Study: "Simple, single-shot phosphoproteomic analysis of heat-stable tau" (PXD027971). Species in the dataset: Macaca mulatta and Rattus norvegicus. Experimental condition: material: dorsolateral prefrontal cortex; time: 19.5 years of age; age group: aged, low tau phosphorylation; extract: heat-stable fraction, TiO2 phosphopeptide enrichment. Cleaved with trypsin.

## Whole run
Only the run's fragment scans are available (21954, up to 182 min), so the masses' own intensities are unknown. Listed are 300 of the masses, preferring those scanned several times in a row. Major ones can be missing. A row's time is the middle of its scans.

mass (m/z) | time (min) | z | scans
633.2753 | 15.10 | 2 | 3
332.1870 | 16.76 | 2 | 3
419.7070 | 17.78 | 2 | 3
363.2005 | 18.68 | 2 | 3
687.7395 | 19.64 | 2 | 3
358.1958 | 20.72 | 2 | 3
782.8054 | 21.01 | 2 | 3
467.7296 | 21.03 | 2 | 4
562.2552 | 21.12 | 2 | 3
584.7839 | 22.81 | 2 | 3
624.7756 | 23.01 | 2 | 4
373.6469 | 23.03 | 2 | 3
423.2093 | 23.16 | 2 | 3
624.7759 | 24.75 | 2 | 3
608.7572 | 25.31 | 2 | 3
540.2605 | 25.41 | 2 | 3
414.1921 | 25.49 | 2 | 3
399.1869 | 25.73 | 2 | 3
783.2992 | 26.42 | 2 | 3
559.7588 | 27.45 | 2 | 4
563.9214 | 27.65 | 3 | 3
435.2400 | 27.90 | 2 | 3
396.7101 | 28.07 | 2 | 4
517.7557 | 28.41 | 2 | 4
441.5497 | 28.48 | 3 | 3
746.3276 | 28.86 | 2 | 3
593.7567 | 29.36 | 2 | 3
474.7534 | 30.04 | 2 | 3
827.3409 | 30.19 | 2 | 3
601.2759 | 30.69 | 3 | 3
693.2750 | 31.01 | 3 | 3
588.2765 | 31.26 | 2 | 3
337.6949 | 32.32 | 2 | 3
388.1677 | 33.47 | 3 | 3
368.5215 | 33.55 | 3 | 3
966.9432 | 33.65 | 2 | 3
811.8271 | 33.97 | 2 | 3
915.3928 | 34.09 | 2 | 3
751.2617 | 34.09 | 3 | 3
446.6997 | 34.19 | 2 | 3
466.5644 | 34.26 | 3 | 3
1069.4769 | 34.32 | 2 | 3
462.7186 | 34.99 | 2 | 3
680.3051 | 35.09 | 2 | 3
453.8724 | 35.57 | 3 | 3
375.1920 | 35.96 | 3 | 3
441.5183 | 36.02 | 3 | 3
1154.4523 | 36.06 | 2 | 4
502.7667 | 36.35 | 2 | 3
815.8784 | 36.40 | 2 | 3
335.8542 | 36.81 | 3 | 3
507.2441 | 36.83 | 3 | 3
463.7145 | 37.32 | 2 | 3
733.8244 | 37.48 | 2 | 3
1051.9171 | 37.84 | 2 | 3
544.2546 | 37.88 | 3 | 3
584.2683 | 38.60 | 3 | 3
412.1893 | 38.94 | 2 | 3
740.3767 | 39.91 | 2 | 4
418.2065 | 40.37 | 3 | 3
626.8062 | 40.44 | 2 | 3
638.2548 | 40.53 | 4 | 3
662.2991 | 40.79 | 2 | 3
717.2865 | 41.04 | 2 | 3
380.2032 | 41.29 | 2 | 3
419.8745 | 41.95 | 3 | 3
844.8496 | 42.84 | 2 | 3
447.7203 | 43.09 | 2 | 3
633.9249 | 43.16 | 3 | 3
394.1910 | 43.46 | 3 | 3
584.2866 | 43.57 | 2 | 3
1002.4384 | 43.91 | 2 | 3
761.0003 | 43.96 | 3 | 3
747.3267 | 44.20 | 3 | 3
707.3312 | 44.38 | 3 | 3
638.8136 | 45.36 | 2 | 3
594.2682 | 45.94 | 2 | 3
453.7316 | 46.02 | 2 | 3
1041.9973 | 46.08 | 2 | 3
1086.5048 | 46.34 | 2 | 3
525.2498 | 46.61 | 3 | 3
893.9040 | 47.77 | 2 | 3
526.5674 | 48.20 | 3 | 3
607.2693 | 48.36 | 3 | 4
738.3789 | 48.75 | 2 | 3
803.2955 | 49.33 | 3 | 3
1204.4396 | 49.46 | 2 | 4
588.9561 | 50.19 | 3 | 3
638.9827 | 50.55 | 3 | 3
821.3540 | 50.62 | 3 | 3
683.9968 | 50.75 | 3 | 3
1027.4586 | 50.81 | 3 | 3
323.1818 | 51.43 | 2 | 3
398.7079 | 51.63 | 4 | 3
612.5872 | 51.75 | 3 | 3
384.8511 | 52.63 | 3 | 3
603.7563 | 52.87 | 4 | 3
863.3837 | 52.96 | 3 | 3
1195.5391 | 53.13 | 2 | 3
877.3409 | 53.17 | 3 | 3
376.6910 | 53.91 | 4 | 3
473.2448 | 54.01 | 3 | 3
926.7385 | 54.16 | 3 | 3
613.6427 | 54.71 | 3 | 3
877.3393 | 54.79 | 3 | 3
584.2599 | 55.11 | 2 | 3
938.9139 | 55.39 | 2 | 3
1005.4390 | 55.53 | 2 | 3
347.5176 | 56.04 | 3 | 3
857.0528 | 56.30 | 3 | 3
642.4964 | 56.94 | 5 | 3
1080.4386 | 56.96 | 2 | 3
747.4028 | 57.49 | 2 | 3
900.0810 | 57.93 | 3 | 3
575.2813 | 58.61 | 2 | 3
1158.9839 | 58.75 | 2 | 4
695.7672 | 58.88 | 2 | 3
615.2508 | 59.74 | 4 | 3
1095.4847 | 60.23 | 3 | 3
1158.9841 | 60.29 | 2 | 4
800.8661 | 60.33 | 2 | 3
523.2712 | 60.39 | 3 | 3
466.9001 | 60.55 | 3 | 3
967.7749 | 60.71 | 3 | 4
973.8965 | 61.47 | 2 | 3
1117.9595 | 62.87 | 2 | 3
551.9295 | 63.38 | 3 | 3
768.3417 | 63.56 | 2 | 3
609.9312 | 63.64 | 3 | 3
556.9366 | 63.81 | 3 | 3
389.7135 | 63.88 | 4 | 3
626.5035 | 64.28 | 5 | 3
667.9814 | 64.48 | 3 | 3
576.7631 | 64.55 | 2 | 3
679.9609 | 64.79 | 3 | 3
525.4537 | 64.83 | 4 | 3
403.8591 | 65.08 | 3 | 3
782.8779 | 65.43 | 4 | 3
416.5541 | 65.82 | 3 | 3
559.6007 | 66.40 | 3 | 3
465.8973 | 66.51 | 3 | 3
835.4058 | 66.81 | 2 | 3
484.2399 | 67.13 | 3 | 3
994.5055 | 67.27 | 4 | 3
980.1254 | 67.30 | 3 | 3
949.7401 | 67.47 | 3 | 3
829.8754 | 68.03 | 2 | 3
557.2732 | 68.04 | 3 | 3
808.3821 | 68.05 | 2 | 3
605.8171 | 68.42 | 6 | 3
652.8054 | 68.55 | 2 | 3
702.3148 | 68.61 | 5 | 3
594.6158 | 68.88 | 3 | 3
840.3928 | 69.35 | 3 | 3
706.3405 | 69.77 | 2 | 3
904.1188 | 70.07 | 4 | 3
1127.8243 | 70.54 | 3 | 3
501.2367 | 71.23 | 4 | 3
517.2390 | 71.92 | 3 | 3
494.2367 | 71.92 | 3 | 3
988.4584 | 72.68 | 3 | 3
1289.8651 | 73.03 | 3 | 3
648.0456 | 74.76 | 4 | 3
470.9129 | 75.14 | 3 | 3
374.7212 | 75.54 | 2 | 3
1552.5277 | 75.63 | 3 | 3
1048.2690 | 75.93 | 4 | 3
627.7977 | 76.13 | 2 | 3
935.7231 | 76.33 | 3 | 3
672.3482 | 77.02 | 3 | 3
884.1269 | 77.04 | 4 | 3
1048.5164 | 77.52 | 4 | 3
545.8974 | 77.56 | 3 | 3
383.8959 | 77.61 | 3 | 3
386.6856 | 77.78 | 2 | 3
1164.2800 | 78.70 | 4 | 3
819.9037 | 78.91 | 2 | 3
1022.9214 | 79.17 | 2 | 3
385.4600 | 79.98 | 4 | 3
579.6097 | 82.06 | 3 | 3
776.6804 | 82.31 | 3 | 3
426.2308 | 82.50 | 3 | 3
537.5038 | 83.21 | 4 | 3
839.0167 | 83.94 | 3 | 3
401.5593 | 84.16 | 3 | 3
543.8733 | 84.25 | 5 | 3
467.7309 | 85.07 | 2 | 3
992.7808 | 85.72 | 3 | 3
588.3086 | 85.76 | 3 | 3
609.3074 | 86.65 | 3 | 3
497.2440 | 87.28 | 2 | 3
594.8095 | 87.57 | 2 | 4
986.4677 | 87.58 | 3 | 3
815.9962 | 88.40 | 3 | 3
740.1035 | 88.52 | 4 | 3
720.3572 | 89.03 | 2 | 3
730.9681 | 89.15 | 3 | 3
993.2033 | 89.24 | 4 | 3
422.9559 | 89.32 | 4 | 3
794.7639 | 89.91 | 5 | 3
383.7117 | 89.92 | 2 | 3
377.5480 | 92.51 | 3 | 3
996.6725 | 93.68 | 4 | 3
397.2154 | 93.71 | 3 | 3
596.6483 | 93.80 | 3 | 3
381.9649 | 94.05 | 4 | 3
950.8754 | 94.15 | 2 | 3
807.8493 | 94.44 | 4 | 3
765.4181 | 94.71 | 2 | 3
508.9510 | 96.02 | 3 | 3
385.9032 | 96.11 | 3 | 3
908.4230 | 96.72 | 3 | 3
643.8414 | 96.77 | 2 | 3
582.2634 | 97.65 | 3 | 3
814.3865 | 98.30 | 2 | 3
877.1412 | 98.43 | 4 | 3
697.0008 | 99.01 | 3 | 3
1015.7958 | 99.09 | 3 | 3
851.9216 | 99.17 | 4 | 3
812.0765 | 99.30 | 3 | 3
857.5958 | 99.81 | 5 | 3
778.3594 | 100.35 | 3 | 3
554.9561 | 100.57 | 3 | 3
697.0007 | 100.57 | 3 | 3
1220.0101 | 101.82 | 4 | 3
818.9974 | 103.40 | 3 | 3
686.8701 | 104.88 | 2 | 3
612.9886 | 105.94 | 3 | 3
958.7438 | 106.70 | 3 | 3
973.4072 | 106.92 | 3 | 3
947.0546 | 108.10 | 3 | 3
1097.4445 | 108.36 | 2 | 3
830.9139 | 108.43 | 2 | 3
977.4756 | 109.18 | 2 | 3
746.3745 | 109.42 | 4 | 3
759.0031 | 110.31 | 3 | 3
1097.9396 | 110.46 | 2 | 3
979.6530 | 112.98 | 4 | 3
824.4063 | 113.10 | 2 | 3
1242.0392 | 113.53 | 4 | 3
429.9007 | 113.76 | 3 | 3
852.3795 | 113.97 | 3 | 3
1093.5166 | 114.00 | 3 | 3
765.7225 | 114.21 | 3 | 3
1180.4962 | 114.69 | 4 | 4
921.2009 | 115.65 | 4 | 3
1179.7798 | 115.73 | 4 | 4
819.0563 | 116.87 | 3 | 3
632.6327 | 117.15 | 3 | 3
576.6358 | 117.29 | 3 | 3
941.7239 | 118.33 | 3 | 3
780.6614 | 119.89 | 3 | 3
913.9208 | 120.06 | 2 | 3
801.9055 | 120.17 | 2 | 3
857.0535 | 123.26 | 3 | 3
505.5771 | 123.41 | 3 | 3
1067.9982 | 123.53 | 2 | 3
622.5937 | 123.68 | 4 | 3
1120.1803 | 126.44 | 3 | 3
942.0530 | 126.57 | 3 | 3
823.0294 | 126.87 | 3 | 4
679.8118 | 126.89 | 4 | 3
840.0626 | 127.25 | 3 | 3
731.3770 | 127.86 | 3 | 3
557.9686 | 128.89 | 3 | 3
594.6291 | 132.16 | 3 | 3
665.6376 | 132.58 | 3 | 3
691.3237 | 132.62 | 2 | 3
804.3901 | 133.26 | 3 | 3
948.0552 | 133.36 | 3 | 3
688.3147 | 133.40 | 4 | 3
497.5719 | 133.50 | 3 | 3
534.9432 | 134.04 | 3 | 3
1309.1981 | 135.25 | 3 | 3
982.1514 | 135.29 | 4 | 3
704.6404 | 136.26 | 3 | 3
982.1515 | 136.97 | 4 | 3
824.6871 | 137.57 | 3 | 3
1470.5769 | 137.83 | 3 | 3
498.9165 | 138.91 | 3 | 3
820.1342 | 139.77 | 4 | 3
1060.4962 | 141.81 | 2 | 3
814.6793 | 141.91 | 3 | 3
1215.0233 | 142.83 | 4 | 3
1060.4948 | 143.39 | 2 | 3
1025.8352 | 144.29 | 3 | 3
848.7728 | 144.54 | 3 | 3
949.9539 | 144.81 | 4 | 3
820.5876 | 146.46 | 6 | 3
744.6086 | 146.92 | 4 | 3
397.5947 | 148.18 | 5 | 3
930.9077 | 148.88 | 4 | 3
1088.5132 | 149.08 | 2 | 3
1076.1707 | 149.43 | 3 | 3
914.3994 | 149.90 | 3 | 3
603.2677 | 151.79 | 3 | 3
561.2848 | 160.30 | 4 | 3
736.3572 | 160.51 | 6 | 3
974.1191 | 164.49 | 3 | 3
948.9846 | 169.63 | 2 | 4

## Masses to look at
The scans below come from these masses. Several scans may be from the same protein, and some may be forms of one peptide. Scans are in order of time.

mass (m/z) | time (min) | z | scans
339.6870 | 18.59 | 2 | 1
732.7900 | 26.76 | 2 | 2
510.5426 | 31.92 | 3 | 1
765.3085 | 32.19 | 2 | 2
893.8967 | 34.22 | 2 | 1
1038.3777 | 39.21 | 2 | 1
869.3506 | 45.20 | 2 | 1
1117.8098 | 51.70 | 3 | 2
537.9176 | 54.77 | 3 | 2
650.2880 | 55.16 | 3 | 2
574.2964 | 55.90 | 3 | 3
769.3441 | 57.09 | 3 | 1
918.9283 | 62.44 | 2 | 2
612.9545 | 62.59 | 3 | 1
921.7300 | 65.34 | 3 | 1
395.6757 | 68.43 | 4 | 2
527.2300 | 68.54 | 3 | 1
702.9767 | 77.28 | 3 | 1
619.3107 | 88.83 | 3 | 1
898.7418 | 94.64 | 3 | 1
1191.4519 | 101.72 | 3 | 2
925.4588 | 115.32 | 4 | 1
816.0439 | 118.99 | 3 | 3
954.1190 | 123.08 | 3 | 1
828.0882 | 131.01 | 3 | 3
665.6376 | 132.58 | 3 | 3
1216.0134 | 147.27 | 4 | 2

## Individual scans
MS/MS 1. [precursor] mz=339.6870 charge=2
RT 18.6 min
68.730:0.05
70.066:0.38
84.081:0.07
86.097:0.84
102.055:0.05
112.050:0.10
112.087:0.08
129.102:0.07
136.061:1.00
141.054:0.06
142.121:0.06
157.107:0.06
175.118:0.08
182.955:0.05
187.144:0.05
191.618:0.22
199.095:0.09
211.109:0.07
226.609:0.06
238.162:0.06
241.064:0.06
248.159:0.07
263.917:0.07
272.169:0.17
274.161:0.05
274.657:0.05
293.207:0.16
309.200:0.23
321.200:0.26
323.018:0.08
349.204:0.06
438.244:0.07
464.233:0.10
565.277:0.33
Assignments: 86.097 (L/I immonium)
Candidate: TASTVSL
How sure: tentative

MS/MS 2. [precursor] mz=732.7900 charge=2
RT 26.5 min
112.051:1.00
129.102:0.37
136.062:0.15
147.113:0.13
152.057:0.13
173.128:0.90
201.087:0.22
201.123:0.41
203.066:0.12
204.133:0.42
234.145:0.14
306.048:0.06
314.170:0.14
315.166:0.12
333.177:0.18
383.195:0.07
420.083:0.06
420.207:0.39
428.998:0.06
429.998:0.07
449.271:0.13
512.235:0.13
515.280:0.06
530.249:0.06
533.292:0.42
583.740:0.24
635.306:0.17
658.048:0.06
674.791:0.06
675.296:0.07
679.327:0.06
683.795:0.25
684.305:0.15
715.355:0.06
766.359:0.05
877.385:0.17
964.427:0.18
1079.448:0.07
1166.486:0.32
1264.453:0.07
Assignments: 147.113 (y1 +K), 234.145 (y2 +S), 449.271 (y4 +SK), 679.327 (y6 +DD), 766.359 (y7 +S), 1264.453 (y11), 201.123 (b2 +SL), 129.102 (y1-H2O), 877.385 (y8-H2O), 964.427 (y9-H3PO4), 1079.448 (y10-H3PO4), 1166.486 (y11-H3PO4), 583.740 (y11-H3PO4(2+)), 173.128 (a2), 683.795 (parent-H3PO4(2+))
Candidate: SLSDS[Phospho]ESDDSKSK
How sure: fairly confident
Also possible: SLSDSES[Phospho]DDSKSK (doubtful)
These differ only in where the modification sits.

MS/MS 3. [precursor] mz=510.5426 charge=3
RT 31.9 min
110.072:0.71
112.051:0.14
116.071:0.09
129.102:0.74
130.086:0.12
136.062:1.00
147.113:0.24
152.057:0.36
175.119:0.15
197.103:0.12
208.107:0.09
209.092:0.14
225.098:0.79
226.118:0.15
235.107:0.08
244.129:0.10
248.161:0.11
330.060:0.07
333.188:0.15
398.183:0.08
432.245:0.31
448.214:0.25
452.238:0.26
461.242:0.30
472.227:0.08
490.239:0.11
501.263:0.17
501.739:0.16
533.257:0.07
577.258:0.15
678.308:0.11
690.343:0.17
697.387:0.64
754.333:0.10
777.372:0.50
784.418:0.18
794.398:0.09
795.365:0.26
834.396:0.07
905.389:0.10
Assignments: 175.119 (y1 +R), 333.188 (y3 +AS), 448.214 (y4 +D), 577.258 (y5 +E), 678.308 (y6 +T), 754.333 (b8-H3PO4)
Candidate: KGPASDS[Phospho]ETEDASR
How sure: tentative
Also possible: KGPAS[Phospho]DSETEDASR (doubtful)
These differ only in where the modification sits.

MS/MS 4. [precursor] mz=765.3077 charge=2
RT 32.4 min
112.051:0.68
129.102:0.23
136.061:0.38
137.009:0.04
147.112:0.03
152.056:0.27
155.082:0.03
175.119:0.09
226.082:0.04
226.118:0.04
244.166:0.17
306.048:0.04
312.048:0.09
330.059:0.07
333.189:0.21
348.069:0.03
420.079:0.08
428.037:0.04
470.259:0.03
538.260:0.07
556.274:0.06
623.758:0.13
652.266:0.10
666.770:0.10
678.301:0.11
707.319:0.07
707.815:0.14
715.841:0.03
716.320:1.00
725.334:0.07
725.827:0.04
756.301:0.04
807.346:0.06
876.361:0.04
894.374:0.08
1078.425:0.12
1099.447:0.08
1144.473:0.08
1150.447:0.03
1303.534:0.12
Assignments: 175.119 (y1 +R), 333.189 (y3 +AS), 678.301 (y6 +TED), 807.346 (y7 +E), 556.274 (b6), 876.361 (y8-H3PO4), 1078.425 (y10-H3PO4), 623.758 (y12-H3PO4(2+)), 1303.534 (y13-H3PO4), 652.266 (y13-H3PO4(2+)), 538.260 (b6-H2O), 1099.447 (b11-H3PO4), 716.320 (parent-H3PO4(2+)), 756.301 (parent-H2O(2+)), 155.082 (internal GP), 226.118 (internal GPA)
Candidate: KGPASDS[Phospho]ETEDASR
How sure: tentative
Also possible: KGPAS[Phospho]DSETEDASR (tentative)
These differ only in where the modification sits.

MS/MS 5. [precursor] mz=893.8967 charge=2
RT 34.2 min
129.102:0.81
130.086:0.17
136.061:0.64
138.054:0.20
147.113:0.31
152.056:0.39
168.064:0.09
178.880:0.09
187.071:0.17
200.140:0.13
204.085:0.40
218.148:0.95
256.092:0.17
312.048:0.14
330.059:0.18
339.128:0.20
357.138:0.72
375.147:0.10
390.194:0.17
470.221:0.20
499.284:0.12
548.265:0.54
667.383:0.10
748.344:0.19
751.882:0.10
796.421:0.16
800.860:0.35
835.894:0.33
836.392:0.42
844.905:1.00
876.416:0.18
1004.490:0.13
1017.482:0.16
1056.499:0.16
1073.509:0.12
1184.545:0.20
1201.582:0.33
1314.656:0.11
Assignments: 147.113 (y1 +K), 218.148 (y2 +A), 390.194 (y4 +GD), 548.265 (y6 +GT), 748.344 (y8 +AE), 1004.490 (y10 +QK), 800.860 (y15(2+)), 836.392 (y16(2+) +A), 187.071 (b2 +DA), 375.147 (b4 +ST), 129.102 (y1-H2O), 130.086 (y1-NH3), 200.140 (y2-H2O), 1073.509 (y11-H3PO4), 1201.582 (y12-H3PO4), 1314.656 (y13-H3PO4), 751.882 (y15-H3PO4(2+)), 256.092 (b3-H2O), 357.138 (b4-H2O), 470.221 (b5-H2O), 844.905 (parent-H3PO4(2+))
Candidate: DASTLQS[Phospho]QKAEGTGDAK
How sure: confident

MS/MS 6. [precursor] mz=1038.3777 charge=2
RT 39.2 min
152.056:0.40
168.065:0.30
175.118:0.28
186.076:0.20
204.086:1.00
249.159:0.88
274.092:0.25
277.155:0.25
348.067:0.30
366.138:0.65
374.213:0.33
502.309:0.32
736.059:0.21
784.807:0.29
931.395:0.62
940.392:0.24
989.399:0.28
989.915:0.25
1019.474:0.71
Assignments: 175.118 (y1 +R), 374.213 (y3 +AQ), 502.309 (y4 +K), 1019.474 (y9), 277.155 (b2 +IY), 249.159 (a2), 989.399 (parent-H3PO4(2+))
Candidate: IYSS[Phospho]DS[Phospho]DEGSEEDKAQR
How sure: doubtful
Also possible: IYS[Phospho]SDS[Phospho]DEGSEEDKAQR (doubtful); IYS[Phospho]S[Phospho]DSDEGSEEDKAQR (doubtful)
These differ only in where the modification sits.

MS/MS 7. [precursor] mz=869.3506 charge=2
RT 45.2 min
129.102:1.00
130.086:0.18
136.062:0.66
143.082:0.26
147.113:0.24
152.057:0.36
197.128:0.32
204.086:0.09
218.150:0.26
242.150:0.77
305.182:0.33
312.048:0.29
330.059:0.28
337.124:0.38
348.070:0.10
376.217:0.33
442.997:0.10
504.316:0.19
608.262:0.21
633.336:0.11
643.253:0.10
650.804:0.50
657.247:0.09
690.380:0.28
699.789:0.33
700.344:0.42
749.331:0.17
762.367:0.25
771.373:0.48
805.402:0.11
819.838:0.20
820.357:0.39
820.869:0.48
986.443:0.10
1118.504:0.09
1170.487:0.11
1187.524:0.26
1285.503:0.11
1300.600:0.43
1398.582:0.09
Assignments: 147.113 (y1 +K), 218.150 (y2 +A), 305.182 (y3 +S), 376.217 (y4 +A), 504.316 (y5 +K), 690.380 (y7 +GE), 805.402 (y8 +D), 143.082 (b2 +AA), 242.150 (b3 +V), 129.102 (y1-H2O), 130.086 (y1-NH3), 1118.504 (y11-H3PO4), 1285.503 (y12-H3PO4), 643.253 (y12-H3PO4(2+)), 1398.582 (y13-H3PO4), 699.789 (y13-H3PO4(2+)), 749.331 (y14-H3PO4(2+)), 820.357 (parent-H3PO4(2+))
Candidate: AAVLS[Phospho]DS[Phospho]EDGEKASAK
How sure: confident

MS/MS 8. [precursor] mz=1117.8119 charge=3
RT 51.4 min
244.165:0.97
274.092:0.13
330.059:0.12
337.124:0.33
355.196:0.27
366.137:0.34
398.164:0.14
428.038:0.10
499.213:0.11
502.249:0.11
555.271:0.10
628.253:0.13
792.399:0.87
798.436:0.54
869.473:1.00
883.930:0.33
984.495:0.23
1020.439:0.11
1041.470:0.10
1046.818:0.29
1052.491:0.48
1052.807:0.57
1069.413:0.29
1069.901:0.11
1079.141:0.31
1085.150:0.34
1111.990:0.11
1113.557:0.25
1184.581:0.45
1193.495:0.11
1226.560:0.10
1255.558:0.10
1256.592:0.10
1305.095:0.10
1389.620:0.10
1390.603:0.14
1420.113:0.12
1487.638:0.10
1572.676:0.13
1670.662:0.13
Assignments: no ion series assigned
Candidate: not identified

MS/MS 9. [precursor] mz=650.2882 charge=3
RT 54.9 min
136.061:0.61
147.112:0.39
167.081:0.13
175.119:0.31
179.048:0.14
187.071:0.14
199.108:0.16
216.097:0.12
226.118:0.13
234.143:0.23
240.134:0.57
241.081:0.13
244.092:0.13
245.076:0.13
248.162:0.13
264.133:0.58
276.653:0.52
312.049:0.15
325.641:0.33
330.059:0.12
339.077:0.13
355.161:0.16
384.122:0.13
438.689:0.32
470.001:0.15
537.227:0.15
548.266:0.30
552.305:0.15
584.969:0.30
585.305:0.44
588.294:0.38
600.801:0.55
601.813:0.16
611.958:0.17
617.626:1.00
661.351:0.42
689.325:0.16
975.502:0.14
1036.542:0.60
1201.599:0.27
Assignments: 147.112 (y1 +K), 248.162 (y2 +T), 548.266 (y5 +GEN), 661.351 (y6 +I), 975.502 (y9 +SQV), 1201.599 (y11 +PE), 325.641 (b5-H3PO4(2+)), 438.689 (b7-H3PO4(2+)), 617.626 (parent-H3PO4(3+))
Candidate: T[Phospho]RSRS[Phospho]PESQVIGENTK
How sure: tentative
Also possible: TRS[Phospho]RS[Phospho]PESQVIGENTK (doubtful); T[Phospho]RS[Phospho]RSPESQVIGENTK (doubtful)
These differ only in where the modification sits.

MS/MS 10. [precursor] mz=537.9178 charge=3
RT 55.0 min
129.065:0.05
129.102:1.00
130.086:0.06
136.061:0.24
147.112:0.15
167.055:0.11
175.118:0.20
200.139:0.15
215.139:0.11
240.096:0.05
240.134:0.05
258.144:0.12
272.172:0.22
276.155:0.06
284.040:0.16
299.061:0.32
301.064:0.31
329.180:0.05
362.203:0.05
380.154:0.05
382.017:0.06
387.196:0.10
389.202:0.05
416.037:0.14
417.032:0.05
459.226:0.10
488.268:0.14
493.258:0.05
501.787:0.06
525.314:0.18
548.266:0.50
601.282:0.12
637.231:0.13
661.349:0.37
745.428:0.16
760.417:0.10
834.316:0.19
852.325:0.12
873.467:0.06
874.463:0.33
Assignments: 147.112 (y1 +K), 362.203 (y3 +NT), 548.266 (y5 +GE), 661.349 (y6 +I), 760.417 (y7 +V), 637.231 (b5), 852.325 (b7 +SQ), 129.102 (y1-H2O), 130.086 (y1-NH3), 834.316 (b7-H2O)
Candidate: SRS[Phospho]PESQVIGENTK
How sure: leaning
Also possible: S[Phospho]RSPESQVIGENTK (doubtful)
These differ only in where the modification sits.

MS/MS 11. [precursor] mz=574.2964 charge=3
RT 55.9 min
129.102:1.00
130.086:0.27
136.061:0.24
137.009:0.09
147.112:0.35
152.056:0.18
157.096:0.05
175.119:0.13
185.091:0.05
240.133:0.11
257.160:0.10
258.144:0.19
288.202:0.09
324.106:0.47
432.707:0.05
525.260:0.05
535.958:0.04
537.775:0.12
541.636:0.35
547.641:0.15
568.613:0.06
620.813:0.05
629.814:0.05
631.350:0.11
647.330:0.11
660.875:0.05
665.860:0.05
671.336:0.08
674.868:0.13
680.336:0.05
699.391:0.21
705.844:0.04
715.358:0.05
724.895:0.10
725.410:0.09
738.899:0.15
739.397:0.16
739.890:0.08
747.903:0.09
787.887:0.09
Assignments: 147.112 (y1 +K), 647.330 (y6), 699.391 (y13(2+)), 324.106 (b2 +RS[Phospho]), 432.707 (b7(2+)), 537.775 (b9(2+) +PL), 629.814 (b11(2+) +PS), 680.336 (b12(2+) +T), 787.887 (b14(2+) +SQ), 129.102 (y1-H2O), 130.086 (y1-NH3), 257.160 (y2-H2O), 258.144 (y2-NH3), 620.813 (b11-H2O(2+)), 631.350 (b12-H3PO4(2+)), 671.336 (b12-H2O(2+)), 674.868 (b13-H3PO4(2+)), 738.899 (b14-H3PO4(2+)), 541.636 (parent-H3PO4(3+)), 568.613 (parent-NH3(3+)), 157.096 (internal PS-CO), 185.091 (internal PS), 739.397 (b14-H3PO4(2+) 13C)
Candidate: RS[Phospho]PVSTRPLPSTSQK
How sure: fairly confident

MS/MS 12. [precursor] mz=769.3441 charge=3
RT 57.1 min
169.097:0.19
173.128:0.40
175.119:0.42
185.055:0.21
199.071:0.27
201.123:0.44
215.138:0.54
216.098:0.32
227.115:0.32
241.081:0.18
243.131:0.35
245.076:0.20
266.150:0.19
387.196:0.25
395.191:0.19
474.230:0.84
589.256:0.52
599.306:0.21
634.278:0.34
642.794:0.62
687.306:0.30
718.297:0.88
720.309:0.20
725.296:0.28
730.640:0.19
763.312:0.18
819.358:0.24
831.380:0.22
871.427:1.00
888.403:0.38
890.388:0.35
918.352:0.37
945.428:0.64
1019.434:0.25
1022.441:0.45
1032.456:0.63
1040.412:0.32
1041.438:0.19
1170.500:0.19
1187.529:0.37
Assignments: 175.119 (y1 +R), 387.196 (y3 +PD), 474.230 (y4 +S), 589.256 (y5 +D), 718.297 (y6 +E), 831.380 (y7 +I), 888.403 (y8 +G), 945.428 (y9 +G), 1032.456 (y10 +S), 599.306 (b6), 201.123 (a2)
Candidate: DLNKGATSQDDESGGIEDSPDR
How sure: fairly confident

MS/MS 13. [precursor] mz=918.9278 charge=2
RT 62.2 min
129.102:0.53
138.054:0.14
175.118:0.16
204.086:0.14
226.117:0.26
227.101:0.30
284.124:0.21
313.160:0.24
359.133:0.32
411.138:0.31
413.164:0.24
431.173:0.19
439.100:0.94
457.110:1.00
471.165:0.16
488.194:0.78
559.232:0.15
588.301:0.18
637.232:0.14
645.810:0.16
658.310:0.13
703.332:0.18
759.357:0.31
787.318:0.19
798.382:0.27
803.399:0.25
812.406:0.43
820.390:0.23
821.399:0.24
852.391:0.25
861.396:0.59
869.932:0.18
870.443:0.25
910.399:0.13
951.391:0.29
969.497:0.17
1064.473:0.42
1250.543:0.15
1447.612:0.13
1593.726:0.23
Assignments: 411.138 (b3 +SRS[Phospho]), 637.232 (b5 +PE), 951.391 (b8 +SQV), 1064.473 (b9 +I), 1250.543 (b11 +GE), 1593.726 (b14 +NTK), 861.396 (b15(2+) +Q), 226.117 (y2-H2O), 227.101 (y2-NH3), 313.160 (b3-H3PO4), 1447.612 (b13-H2O), 812.406 (b15-H3PO4(2+)), 852.391 (b15-H2O(2+)), 869.932 (parent-H3PO4(2+))
Candidate: SRS[Phospho]PESQVIGENTKQP
How sure: tentative
Also possible: S[Phospho]RSPESQVIGENTKQP (doubtful)
These differ only in where the modification sits.

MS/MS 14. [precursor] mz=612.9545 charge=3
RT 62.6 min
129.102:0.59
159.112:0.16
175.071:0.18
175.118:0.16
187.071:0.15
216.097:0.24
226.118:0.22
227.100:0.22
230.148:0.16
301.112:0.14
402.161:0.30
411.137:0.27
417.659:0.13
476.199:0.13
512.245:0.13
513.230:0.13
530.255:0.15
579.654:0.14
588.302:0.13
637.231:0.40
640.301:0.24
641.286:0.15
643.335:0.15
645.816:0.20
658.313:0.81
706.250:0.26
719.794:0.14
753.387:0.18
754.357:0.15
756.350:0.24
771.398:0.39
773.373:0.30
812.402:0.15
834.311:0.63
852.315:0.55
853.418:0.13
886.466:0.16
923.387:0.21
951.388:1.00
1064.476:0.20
Assignments: 773.373 (y7), 886.466 (y8 +I), 411.137 (b3 +SRS[Phospho]), 637.231 (b5 +PE), 852.315 (b7 +SQ), 951.388 (b8 +V), 476.199 (b8(2+)), 1064.476 (b9 +I), 226.118 (y2-H2O), 227.100 (y2-NH3), 756.350 (y7-NH3), 706.250 (b6-H2O), 754.357 (b7-H3PO4), 834.311 (b7-H2O), 417.659 (b7-H2O(2+)), 853.418 (b8-H3PO4), 812.402 (b15-H3PO4(2+)), 187.071 (internal GE), 216.097 (internal SQ), 230.148 (internal TK), 301.112 (internal GEN), 402.161 (internal GENT)
Candidate: SRS[Phospho]PESQVIGENTKQP
How sure: leaning
Also possible: S[Phospho]RSPESQVIGENTKQP (doubtful)
These differ only in where the modification sits.

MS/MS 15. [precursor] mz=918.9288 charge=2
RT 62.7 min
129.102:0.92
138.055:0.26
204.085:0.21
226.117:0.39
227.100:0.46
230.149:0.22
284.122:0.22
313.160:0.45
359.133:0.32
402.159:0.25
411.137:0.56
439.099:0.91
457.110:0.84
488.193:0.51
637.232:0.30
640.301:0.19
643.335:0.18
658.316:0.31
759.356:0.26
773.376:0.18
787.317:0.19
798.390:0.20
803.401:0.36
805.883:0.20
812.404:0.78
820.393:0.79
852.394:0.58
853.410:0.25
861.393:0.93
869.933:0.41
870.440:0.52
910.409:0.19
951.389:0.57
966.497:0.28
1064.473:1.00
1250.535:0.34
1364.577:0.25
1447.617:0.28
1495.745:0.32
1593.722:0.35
Assignments: 773.376 (y7), 411.137 (b3 +S[Phospho]RS), 637.232 (b5 +PE), 951.389 (b8 +SQV), 1064.473 (b9 +I), 1250.535 (b11 +GE), 1364.577 (b12 +N), 1593.722 (b14 +TK), 861.393 (b15(2+) +Q), 226.117 (y2-H2O), 227.100 (y2-NH3), 313.160 (b3-H3PO4), 853.410 (b8-H3PO4), 966.497 (b9-H3PO4), 1447.617 (b13-H2O), 1495.745 (b14-H3PO4), 812.404 (b15-H3PO4(2+)), 852.394 (b15-H2O(2+)), 869.933 (parent-H3PO4(2+)), 910.409 (parent-NH3(2+)), 230.149 (internal TK), 402.159 (internal GENT), 870.440 (parent-H3PO4(2+) 13C)
Candidate: S[Phospho]RSPESQVIGENTKQP
How sure: leaning
Also possible: SRS[Phospho]PESQVIGENTKQP (doubtful)
These differ only in where the modification sits.

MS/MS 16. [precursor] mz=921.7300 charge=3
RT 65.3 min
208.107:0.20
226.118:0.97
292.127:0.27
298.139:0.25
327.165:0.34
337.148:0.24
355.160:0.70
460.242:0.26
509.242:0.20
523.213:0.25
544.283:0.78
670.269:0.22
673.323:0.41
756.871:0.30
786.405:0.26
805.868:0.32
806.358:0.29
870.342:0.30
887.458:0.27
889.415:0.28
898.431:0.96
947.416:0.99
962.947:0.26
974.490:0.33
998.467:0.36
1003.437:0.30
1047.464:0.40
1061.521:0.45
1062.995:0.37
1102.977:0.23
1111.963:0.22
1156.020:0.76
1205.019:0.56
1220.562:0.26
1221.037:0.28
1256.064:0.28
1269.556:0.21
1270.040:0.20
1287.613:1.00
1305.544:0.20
Assignments: 544.283 (y6), 673.323 (y7 +E), 786.405 (y8 +L), 887.458 (y9 +T), 974.490 (y10 +S), 1061.521 (y11 +S), 1287.613 (y13 +PE), 805.868 (y15(2+) +RS[Phospho]), 947.416 (y18(2+) +PAD), 1047.464 (y20(2+) +AE), 1111.963 (y21(2+) +E), 1205.019 (y23(2+) +GE), 226.118 (b3 +GPA), 355.160 (b4 +E), 670.269 (b7 +GEE), 870.342 (b9 +AE), 756.871 (y15-H3PO4(2+)), 898.431 (y18-H3PO4(2+)), 962.947 (y19-H3PO4(2+)), 1003.437 (y19-NH3(2+)), 998.467 (y20-H3PO4(2+)), 1062.995 (y21-H3PO4(2+)), 1102.977 (y21-H2O(2+)), 1156.020 (y23-H3PO4(2+)), 1220.562 (y24-H3PO4(2+)), 1256.064 (y25-H3PO4(2+)), 208.107 (b3-H2O), 337.148 (b4-H2O), 523.213 (b6-H2O), 327.165 (a4), 298.139 (internal PAE)
Candidate: GPAEGEEAEPADRS[Phospho]PESSTLEGGPSAR
How sure: confident

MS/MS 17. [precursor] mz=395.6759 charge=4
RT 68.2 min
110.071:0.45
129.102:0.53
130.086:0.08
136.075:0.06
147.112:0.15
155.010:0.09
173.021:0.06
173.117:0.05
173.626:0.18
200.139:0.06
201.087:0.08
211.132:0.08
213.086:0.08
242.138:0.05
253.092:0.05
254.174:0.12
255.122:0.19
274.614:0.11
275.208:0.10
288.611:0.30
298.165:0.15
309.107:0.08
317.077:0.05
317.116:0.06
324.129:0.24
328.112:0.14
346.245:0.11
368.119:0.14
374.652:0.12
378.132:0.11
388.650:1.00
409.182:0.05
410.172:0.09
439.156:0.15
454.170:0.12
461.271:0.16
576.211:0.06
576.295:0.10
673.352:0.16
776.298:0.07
Assignments: 147.112 (y1 +K), 275.208 (y2 +K), 346.245 (y3 +A), 173.626 (y3(2+)), 461.271 (y4 +D), 576.295 (y5 +D), 673.352 (y6 +P), 253.092 (b2 +HD), 368.119 (b3 +D), 439.156 (b4 +A), 576.211 (b5 +H), 288.611 (b5(2+)), 324.129 (b6(2+) +A), 776.298 (b7 +E), 388.650 (b7(2+)), 454.170 (b8(2+) +M), 129.102 (y1-H2O), 130.086 (y1-NH3), 200.139 (internal AK), 201.087 (internal AE), 213.086 (internal PD), 328.112 (internal PDD), 409.182 (internal AHAE), 110.071 (H immonium)
Candidate: HDDAHAEMPDDAKK
How sure: confident

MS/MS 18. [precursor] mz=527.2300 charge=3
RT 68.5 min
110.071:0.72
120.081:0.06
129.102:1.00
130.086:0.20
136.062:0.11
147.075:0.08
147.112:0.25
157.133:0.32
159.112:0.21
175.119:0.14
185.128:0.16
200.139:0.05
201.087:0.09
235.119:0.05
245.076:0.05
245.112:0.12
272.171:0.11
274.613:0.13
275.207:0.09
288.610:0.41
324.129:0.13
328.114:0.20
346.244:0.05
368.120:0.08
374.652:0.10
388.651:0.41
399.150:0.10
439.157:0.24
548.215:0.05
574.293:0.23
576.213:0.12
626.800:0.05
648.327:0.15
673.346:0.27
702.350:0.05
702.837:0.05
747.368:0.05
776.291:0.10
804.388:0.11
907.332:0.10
The same neutral mass as scan 17, in a different charge state and at about the same time. Recurring here: scan 17's b5(2+), b6(2+), b7, b7(2+), y1, y2, y3 and y6.
Assignments: 147.112 (y1 +K), 275.207 (y2 +K), 346.244 (y3 +A), 673.346 (y6 +PDD), 804.388 (y7 +M), 368.120 (b3 +HDD), 439.157 (b4 +A), 576.213 (b5 +H), 288.610 (b5(2+)), 324.129 (b6(2+) +A), 776.291 (b7 +E), 388.651 (b7(2+)), 907.332 (b8 +M), 129.102 (y1-H2O), 130.086 (y1-NH3), 548.215 (a5), 200.139 (internal AK), 201.087 (internal AE), 328.114 (internal PDD), 399.150 (internal PDDA), 110.071 (H immonium)
Candidate: HDDAHAEMPDDAKK
How sure: confident

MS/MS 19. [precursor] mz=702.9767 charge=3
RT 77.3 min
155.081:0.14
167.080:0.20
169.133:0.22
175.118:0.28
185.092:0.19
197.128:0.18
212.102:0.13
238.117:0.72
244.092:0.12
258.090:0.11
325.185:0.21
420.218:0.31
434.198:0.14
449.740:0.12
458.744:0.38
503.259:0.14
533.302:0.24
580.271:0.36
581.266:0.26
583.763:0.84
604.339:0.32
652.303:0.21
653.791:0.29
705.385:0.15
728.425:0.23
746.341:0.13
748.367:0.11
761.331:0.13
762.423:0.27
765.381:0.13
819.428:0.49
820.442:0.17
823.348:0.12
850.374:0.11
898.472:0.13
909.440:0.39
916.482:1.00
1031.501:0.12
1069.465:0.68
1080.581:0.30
Assignments: 175.118 (y1 +R), 420.218 (y4 +SSA), 533.302 (y5 +L), 604.339 (y6 +A), 705.385 (y7 +T), 819.428 (y9 +GG), 916.482 (y10 +P), 458.744 (y10(2+)), 1031.501 (y11 +D), 898.472 (y10-H2O), 449.740 (y10-H2O(2+)), 850.374 (b9-H3PO4), 212.102 (internal PGG), 580.271 (internal PPAAQD)
Candidate: EMSPS[Phospho]PPAAQDPGGTALSSAR
How sure: tentative
Also possible: EMS[Phospho]PSPPAAQDPGGTALSSAR (tentative)
These differ only in where the modification sits.

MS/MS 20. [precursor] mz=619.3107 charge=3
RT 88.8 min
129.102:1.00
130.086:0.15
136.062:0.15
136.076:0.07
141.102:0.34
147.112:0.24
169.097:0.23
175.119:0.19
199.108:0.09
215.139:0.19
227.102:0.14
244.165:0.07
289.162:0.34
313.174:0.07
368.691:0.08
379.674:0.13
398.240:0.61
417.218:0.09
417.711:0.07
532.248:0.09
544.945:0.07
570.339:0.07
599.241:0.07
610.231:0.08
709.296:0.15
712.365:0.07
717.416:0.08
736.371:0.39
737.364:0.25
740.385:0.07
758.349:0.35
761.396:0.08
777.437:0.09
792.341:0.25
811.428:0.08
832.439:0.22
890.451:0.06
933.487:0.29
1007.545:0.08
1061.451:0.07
Assignments: 147.112 (y1 +K), 717.416 (y6), 832.439 (y7 +D), 933.487 (y8 +T), 610.231 (b5), 709.296 (b6 +V), 129.102 (y1-H2O), 130.086 (y1-NH3), 712.365 (b7-H3PO4), 792.341 (b7-H2O)
Candidate: RS[Phospho]TQGVTLTDLKEAEK
How sure: tentative
Also possible: RST[Phospho]QGVTLTDLKEAEK (doubtful)
These differ only in where the modification sits.

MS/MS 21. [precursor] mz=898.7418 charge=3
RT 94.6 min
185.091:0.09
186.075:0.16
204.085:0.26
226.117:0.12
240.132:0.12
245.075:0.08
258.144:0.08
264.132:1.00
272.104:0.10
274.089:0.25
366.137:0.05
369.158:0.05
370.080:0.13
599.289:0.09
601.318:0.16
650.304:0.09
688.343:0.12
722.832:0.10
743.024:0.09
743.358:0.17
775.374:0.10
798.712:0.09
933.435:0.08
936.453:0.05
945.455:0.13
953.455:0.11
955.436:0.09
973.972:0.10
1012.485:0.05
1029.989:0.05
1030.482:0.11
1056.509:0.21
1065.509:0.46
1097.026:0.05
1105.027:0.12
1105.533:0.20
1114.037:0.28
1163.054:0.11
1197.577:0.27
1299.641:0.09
Assignments: no ion series assigned
Candidate: unidentified

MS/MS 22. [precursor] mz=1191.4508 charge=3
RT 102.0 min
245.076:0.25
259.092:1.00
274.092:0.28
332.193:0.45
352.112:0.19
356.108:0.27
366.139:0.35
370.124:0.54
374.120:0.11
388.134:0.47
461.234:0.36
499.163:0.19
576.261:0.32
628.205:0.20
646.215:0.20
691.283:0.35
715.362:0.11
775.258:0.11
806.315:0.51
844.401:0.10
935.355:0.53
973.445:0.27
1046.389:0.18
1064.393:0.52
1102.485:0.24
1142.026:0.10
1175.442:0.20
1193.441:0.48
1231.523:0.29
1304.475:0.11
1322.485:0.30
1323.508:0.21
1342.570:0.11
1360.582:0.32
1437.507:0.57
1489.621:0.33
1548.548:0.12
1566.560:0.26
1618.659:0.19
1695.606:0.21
Assignments: no ion series assigned
Candidate: none found

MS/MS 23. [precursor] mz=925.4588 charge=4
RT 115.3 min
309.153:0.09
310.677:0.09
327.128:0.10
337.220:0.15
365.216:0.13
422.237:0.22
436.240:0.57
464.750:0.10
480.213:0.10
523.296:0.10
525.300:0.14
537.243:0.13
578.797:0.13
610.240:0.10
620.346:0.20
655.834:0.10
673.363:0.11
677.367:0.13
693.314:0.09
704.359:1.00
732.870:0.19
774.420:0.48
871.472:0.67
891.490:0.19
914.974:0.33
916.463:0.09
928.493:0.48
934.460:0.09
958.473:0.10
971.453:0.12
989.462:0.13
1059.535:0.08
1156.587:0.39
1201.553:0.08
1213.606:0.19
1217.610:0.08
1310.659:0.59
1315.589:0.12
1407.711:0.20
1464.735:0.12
Assignments: no ion series assigned
Candidate: unknown

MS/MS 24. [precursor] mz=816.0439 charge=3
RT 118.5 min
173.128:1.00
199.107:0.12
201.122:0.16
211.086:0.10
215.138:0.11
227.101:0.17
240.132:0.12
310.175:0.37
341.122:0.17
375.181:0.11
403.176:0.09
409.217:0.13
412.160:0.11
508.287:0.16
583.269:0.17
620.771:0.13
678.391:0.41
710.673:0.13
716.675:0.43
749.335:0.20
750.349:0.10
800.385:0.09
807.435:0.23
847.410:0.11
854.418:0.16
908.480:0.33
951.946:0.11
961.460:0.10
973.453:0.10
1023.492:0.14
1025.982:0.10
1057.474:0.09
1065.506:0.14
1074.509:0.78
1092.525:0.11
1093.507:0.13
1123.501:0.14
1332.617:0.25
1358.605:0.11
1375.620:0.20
Assignments: 409.217 (y3 +FSR), 508.287 (y4 +V), 678.391 (y6 +GL), 807.435 (y7 +E), 908.480 (y8 +T), 1023.492 (y9 +D), 1123.501 (y19(2+)), 749.335 (y19(3+)), 201.122 (b2 +SL), 1092.525 (y10-H3PO4), 847.410 (y15-H3PO4(2+)), 961.460 (y17-H3PO4(2+)), 1025.982 (y18-H3PO4(2+)), 1074.509 (y19-H3PO4(2+)), 173.128 (a2), 199.107 (internal PE-CO), 227.101 (internal PE)
Candidate: SLPELDRDKSDS[Phospho]DTEGLVFSR
How sure: leaning
Also possible: SLPELDRDKS[Phospho]DSDTEGLVFSR (doubtful)
These differ only in where the modification sits.

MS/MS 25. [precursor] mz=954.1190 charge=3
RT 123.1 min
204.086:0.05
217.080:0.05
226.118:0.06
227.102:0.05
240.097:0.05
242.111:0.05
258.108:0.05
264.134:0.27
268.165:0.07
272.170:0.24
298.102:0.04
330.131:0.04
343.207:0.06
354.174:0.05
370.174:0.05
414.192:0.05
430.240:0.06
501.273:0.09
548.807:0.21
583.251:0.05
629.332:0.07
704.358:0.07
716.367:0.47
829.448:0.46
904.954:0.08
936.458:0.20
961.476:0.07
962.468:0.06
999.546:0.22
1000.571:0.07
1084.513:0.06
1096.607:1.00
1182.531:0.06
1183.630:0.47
Assignments: no ion series assigned
Candidate: none found

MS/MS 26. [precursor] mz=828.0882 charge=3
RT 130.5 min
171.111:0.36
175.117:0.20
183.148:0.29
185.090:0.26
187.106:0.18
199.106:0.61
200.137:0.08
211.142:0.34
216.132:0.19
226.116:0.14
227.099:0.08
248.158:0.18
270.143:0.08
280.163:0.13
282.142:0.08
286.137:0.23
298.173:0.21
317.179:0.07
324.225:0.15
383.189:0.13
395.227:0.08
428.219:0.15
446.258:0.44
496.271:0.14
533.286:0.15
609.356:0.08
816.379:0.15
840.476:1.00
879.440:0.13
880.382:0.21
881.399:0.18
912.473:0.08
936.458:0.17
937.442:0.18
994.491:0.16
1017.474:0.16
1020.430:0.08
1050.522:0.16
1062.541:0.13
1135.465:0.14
Assignments: 248.158 (y2 +TK), 446.258 (y4 +PT), 533.286 (y5 +S), 840.476 (y8 +PPL), 816.379 (y15(2+)), 937.442 (y17(2+) +LE), 1050.522 (y19(2+) +LI), 199.106 (b2 +TP), 286.137 (b3 +S), 383.189 (b4 +P), 496.271 (b5 +L), 609.356 (b6 +I), 171.111 (a2), 183.148 (internal PL-CO), 185.090 (internal PS), 211.142 (internal PL), 280.163 (internal SPL-H2O), 282.142 (internal PSP), 298.173 (internal SPL), 324.225 (internal PLI), 395.227 (internal PSPL)
Candidate: TPSPLILEGTIEHSS[Phospho]PPLSPTTK
How sure: leaning
Also possible: TPSPLILEGTIEHS[Phospho]SPPLSPTTK (doubtful)
These differ only in where the modification sits.

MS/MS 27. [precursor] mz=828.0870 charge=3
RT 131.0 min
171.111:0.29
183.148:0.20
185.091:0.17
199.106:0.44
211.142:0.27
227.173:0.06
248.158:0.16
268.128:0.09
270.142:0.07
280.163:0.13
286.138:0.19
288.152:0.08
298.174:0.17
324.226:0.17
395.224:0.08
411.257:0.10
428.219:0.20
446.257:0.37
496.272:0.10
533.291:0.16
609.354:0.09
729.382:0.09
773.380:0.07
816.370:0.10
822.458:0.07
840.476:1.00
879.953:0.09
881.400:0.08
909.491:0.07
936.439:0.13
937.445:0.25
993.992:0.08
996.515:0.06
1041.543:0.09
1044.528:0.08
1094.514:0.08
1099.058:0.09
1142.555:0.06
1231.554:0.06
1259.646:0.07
Assignments: 248.158 (y2 +TK), 446.257 (y4 +PT), 533.291 (y5 +S), 840.476 (y8 +PPL), 1094.514 (y10 +SS[Phospho]), 1231.554 (y11 +H), 816.370 (y15(2+)), 937.445 (y17(2+) +LE), 993.992 (y18(2+) +I), 1099.058 (y20(2+) +PL), 1142.555 (y21(2+) +S), 199.106 (b2 +TP), 286.138 (b3 +S), 496.272 (b5 +PL), 609.354 (b6 +I), 822.458 (y8-H2O), 909.491 (y9-H3PO4), 996.515 (y10-H3PO4), 268.128 (b3-H2O), 729.382 (b14-H2O(2+)), 171.111 (a2), 183.148 (internal PL-CO), 185.091 (internal PS), 211.142 (internal PL), 227.173 (internal LI), 280.163 (internal SPL-H2O), 298.174 (internal SPL), 324.226 (internal PLI), 395.224 (internal PSPL), 411.257 (internal SPLI)
Candidate: TPSPLILEGTIEHSS[Phospho]PPLSPTTK
How sure: fairly confident
Also possible: TPSPLILEGTIEHS[Phospho]SPPLSPTTK (doubtful)
These differ only in where the modification sits.

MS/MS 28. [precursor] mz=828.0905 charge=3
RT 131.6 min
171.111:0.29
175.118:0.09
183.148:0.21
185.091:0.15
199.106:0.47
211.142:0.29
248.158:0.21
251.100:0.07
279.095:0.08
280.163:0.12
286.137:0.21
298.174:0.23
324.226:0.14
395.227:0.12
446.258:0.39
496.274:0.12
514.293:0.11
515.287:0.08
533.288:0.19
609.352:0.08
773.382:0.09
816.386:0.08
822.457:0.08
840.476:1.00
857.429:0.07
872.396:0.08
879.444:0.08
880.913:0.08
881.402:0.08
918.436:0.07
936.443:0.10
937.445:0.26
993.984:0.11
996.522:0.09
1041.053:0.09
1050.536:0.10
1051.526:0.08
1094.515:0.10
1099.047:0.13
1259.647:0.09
The same precursor as scan 27. Shared peaks include that scan's y4, y5, y8, y10, y15(2+), y17(2+), y18(2+) and y20(2+).
Assignments: 248.158 (y2 +TK), 446.258 (y4 +PT), 533.288 (y5 +S), 840.476 (y8 +PPL), 1094.515 (y10 +SS[Phospho]), 816.386 (y15(2+)), 880.913 (y16(2+) +E), 937.445 (y17(2+) +L), 993.984 (y18(2+) +I), 1050.536 (y19(2+) +L), 1099.047 (y20(2+) +P), 199.106 (b2 +TP), 286.137 (b3 +S), 496.274 (b5 +PL), 609.352 (b6 +I), 515.287 (y5-H2O), 822.457 (y8-H2O), 996.522 (y10-H3PO4), 872.396 (y16-NH3(2+)), 171.111 (a2), 183.148 (internal PL-CO), 185.091 (internal PS), 211.142 (internal PL), 280.163 (internal SPL-H2O), 298.174 (internal SPL), 324.226 (internal PLI), 395.227 (internal PSPL)
Candidate: TPSPLILEGTIEHSS[Phospho]PPLSPTTK
How sure: fairly confident
Also possible: TPSPLILEGTIEHS[Phospho]SPPLSPTTK (doubtful)
These differ only in where the modification sits.

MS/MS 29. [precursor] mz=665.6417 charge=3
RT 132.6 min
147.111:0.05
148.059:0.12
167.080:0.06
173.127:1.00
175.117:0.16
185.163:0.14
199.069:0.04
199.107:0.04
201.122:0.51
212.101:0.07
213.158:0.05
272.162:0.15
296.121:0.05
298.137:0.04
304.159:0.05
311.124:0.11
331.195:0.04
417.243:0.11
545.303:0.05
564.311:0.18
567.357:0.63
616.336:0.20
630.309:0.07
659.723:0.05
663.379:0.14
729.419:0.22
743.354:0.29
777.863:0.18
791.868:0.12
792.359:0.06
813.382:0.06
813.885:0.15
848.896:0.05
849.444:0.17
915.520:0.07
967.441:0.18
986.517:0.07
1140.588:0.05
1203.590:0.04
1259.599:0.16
Assignments: 175.117 (y1 +R), 304.159 (y2 +E), 417.243 (y3 +I), 564.311 (y4 +F), 663.379 (y5 +V), 849.444 (y6 +W), 986.517 (y7 +H), 1259.599 (y10 +GSE), 630.309 (y10(2+)), 743.354 (y12(2+) +PE), 201.122 (b2 +SL), 272.162 (b3 +A), 777.863 (y13-H3PO4(2+)), 813.382 (y14-H3PO4(2+)), 848.896 (y15-H3PO4(2+)), 173.127 (a2)
Candidate: SLAAS[Phospho]PEGSEHWVFIER
How sure: confident

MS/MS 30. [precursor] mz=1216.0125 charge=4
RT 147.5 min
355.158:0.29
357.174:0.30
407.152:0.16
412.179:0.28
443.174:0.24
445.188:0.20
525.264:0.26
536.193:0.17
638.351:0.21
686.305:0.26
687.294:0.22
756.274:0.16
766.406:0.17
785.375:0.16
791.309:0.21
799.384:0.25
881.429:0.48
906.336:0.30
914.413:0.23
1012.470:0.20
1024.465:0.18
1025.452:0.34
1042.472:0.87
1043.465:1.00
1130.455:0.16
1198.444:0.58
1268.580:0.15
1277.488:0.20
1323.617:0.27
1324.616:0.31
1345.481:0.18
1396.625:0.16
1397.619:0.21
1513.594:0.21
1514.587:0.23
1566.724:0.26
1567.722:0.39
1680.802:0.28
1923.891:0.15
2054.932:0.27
Assignments: no ion series assigned
Candidate: not identified

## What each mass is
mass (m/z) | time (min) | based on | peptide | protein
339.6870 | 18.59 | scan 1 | TASTVSL (uncertain) | CEP170B, if the peptide is right
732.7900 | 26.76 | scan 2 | SLSDS[Phospho]ESDDSKSK (site uncertain) | CBX3
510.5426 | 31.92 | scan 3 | KGPASDS[Phospho]ETEDASR (site uncertain) | IWS1
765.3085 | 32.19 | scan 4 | KGPASDS[Phospho]ETEDASR (site uncertain) | IWS1
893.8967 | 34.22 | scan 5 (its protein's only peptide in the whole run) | DASTLQS[Phospho]QKAEGTGDAK | HMGN4 (rests on one peptide)
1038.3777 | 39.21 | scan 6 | IYSS[Phospho]DS[Phospho]DEGSEEDKAQR (site uncertain) | LEO1
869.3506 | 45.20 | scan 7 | AAVLS[Phospho]DS[Phospho]EDGEKASAK | IWS1
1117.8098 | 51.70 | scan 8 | unassigned | -
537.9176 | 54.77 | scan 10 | SRS[Phospho]PESQVIGENTK (site uncertain) | Zinc finger Ran-binding domain-containing protein 2 (A0A1D5Q8F9)
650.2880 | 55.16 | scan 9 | T[Phospho]RSRS[Phospho]PESQVIGENTK (site uncertain) | Zinc finger Ran-binding domain-containing protein 2 (A0A1D5Q8F9)
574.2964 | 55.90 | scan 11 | RS[Phospho]PVSTRPLPSTSQK | LSM14A
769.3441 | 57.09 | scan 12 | DLNKGATSQDDESGGIEDSPDR | EPB41L1
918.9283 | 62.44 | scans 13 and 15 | S[Phospho]RSPESQVIGENTKQP (site uncertain) | Zinc finger Ran-binding domain-containing protein 2 (A0A1D5Q8F9)
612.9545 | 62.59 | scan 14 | SRS[Phospho]PESQVIGENTKQP (site uncertain) | Zinc finger Ran-binding domain-containing protein 2 (A0A1D5Q8F9)
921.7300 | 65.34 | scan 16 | GPAEGEEAEPADRS[Phospho]PESSTLEGGPSAR | PPP1R12C
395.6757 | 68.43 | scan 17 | HDDAHAEMPDDAKK | NAP1L5
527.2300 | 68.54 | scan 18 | HDDAHAEMPDDAKK | NAP1L5
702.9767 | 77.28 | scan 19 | EMSPS[Phospho]PPAAQDPGGTALSSAR (site uncertain) | CEP170B
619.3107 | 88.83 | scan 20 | RS[Phospho]TQGVTLTDLKEAEK (site uncertain) | PPP1R12C
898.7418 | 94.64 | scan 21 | unassigned | -
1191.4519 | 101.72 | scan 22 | unassigned | -
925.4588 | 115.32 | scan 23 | unassigned | -
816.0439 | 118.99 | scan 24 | SLPELDRDKSDS[Phospho]DTEGLVFSR (site uncertain) | EPB41L1
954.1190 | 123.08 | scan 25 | unassigned | -
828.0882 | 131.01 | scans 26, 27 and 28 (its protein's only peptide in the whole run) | TPSPLILEGTIEHSS[Phospho]PPLSPTTK (site uncertain) | LSP1 (rests on one peptide)
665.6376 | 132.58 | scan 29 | SLAAS[Phospho]PEGSEHWVFIER | EPB41L1
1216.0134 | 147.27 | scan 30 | unassigned | -

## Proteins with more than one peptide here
- Scans 3, 4 and 7: 2 peptides of Protein IWS1 homolog (IWS1, G7NB48). These scans cover residues 309-322 and 394-409 of its 819 residues.
- Scans 9, 10, 13, 14 and 15: 3 peptides of Zinc finger Ran-binding domain-containing protein 2 (A0A1D5Q8F9). These scans cover residues 256-273 of its 273 residues.
- Scans 12, 24 and 29: 3 peptides of Erythrocyte membrane protein band 4.1 like 1 (EPB41L1, F6UAX5). These scans cover residues 585-601 and 1354-1396 of its 1595 residues.
- Scans 16 and 20: 2 peptides of Protein phosphatase 1 regulatory subunit (PPP1R12C, F6S167). These scans cover residues 557-572 and 633-659 of its 781 residues.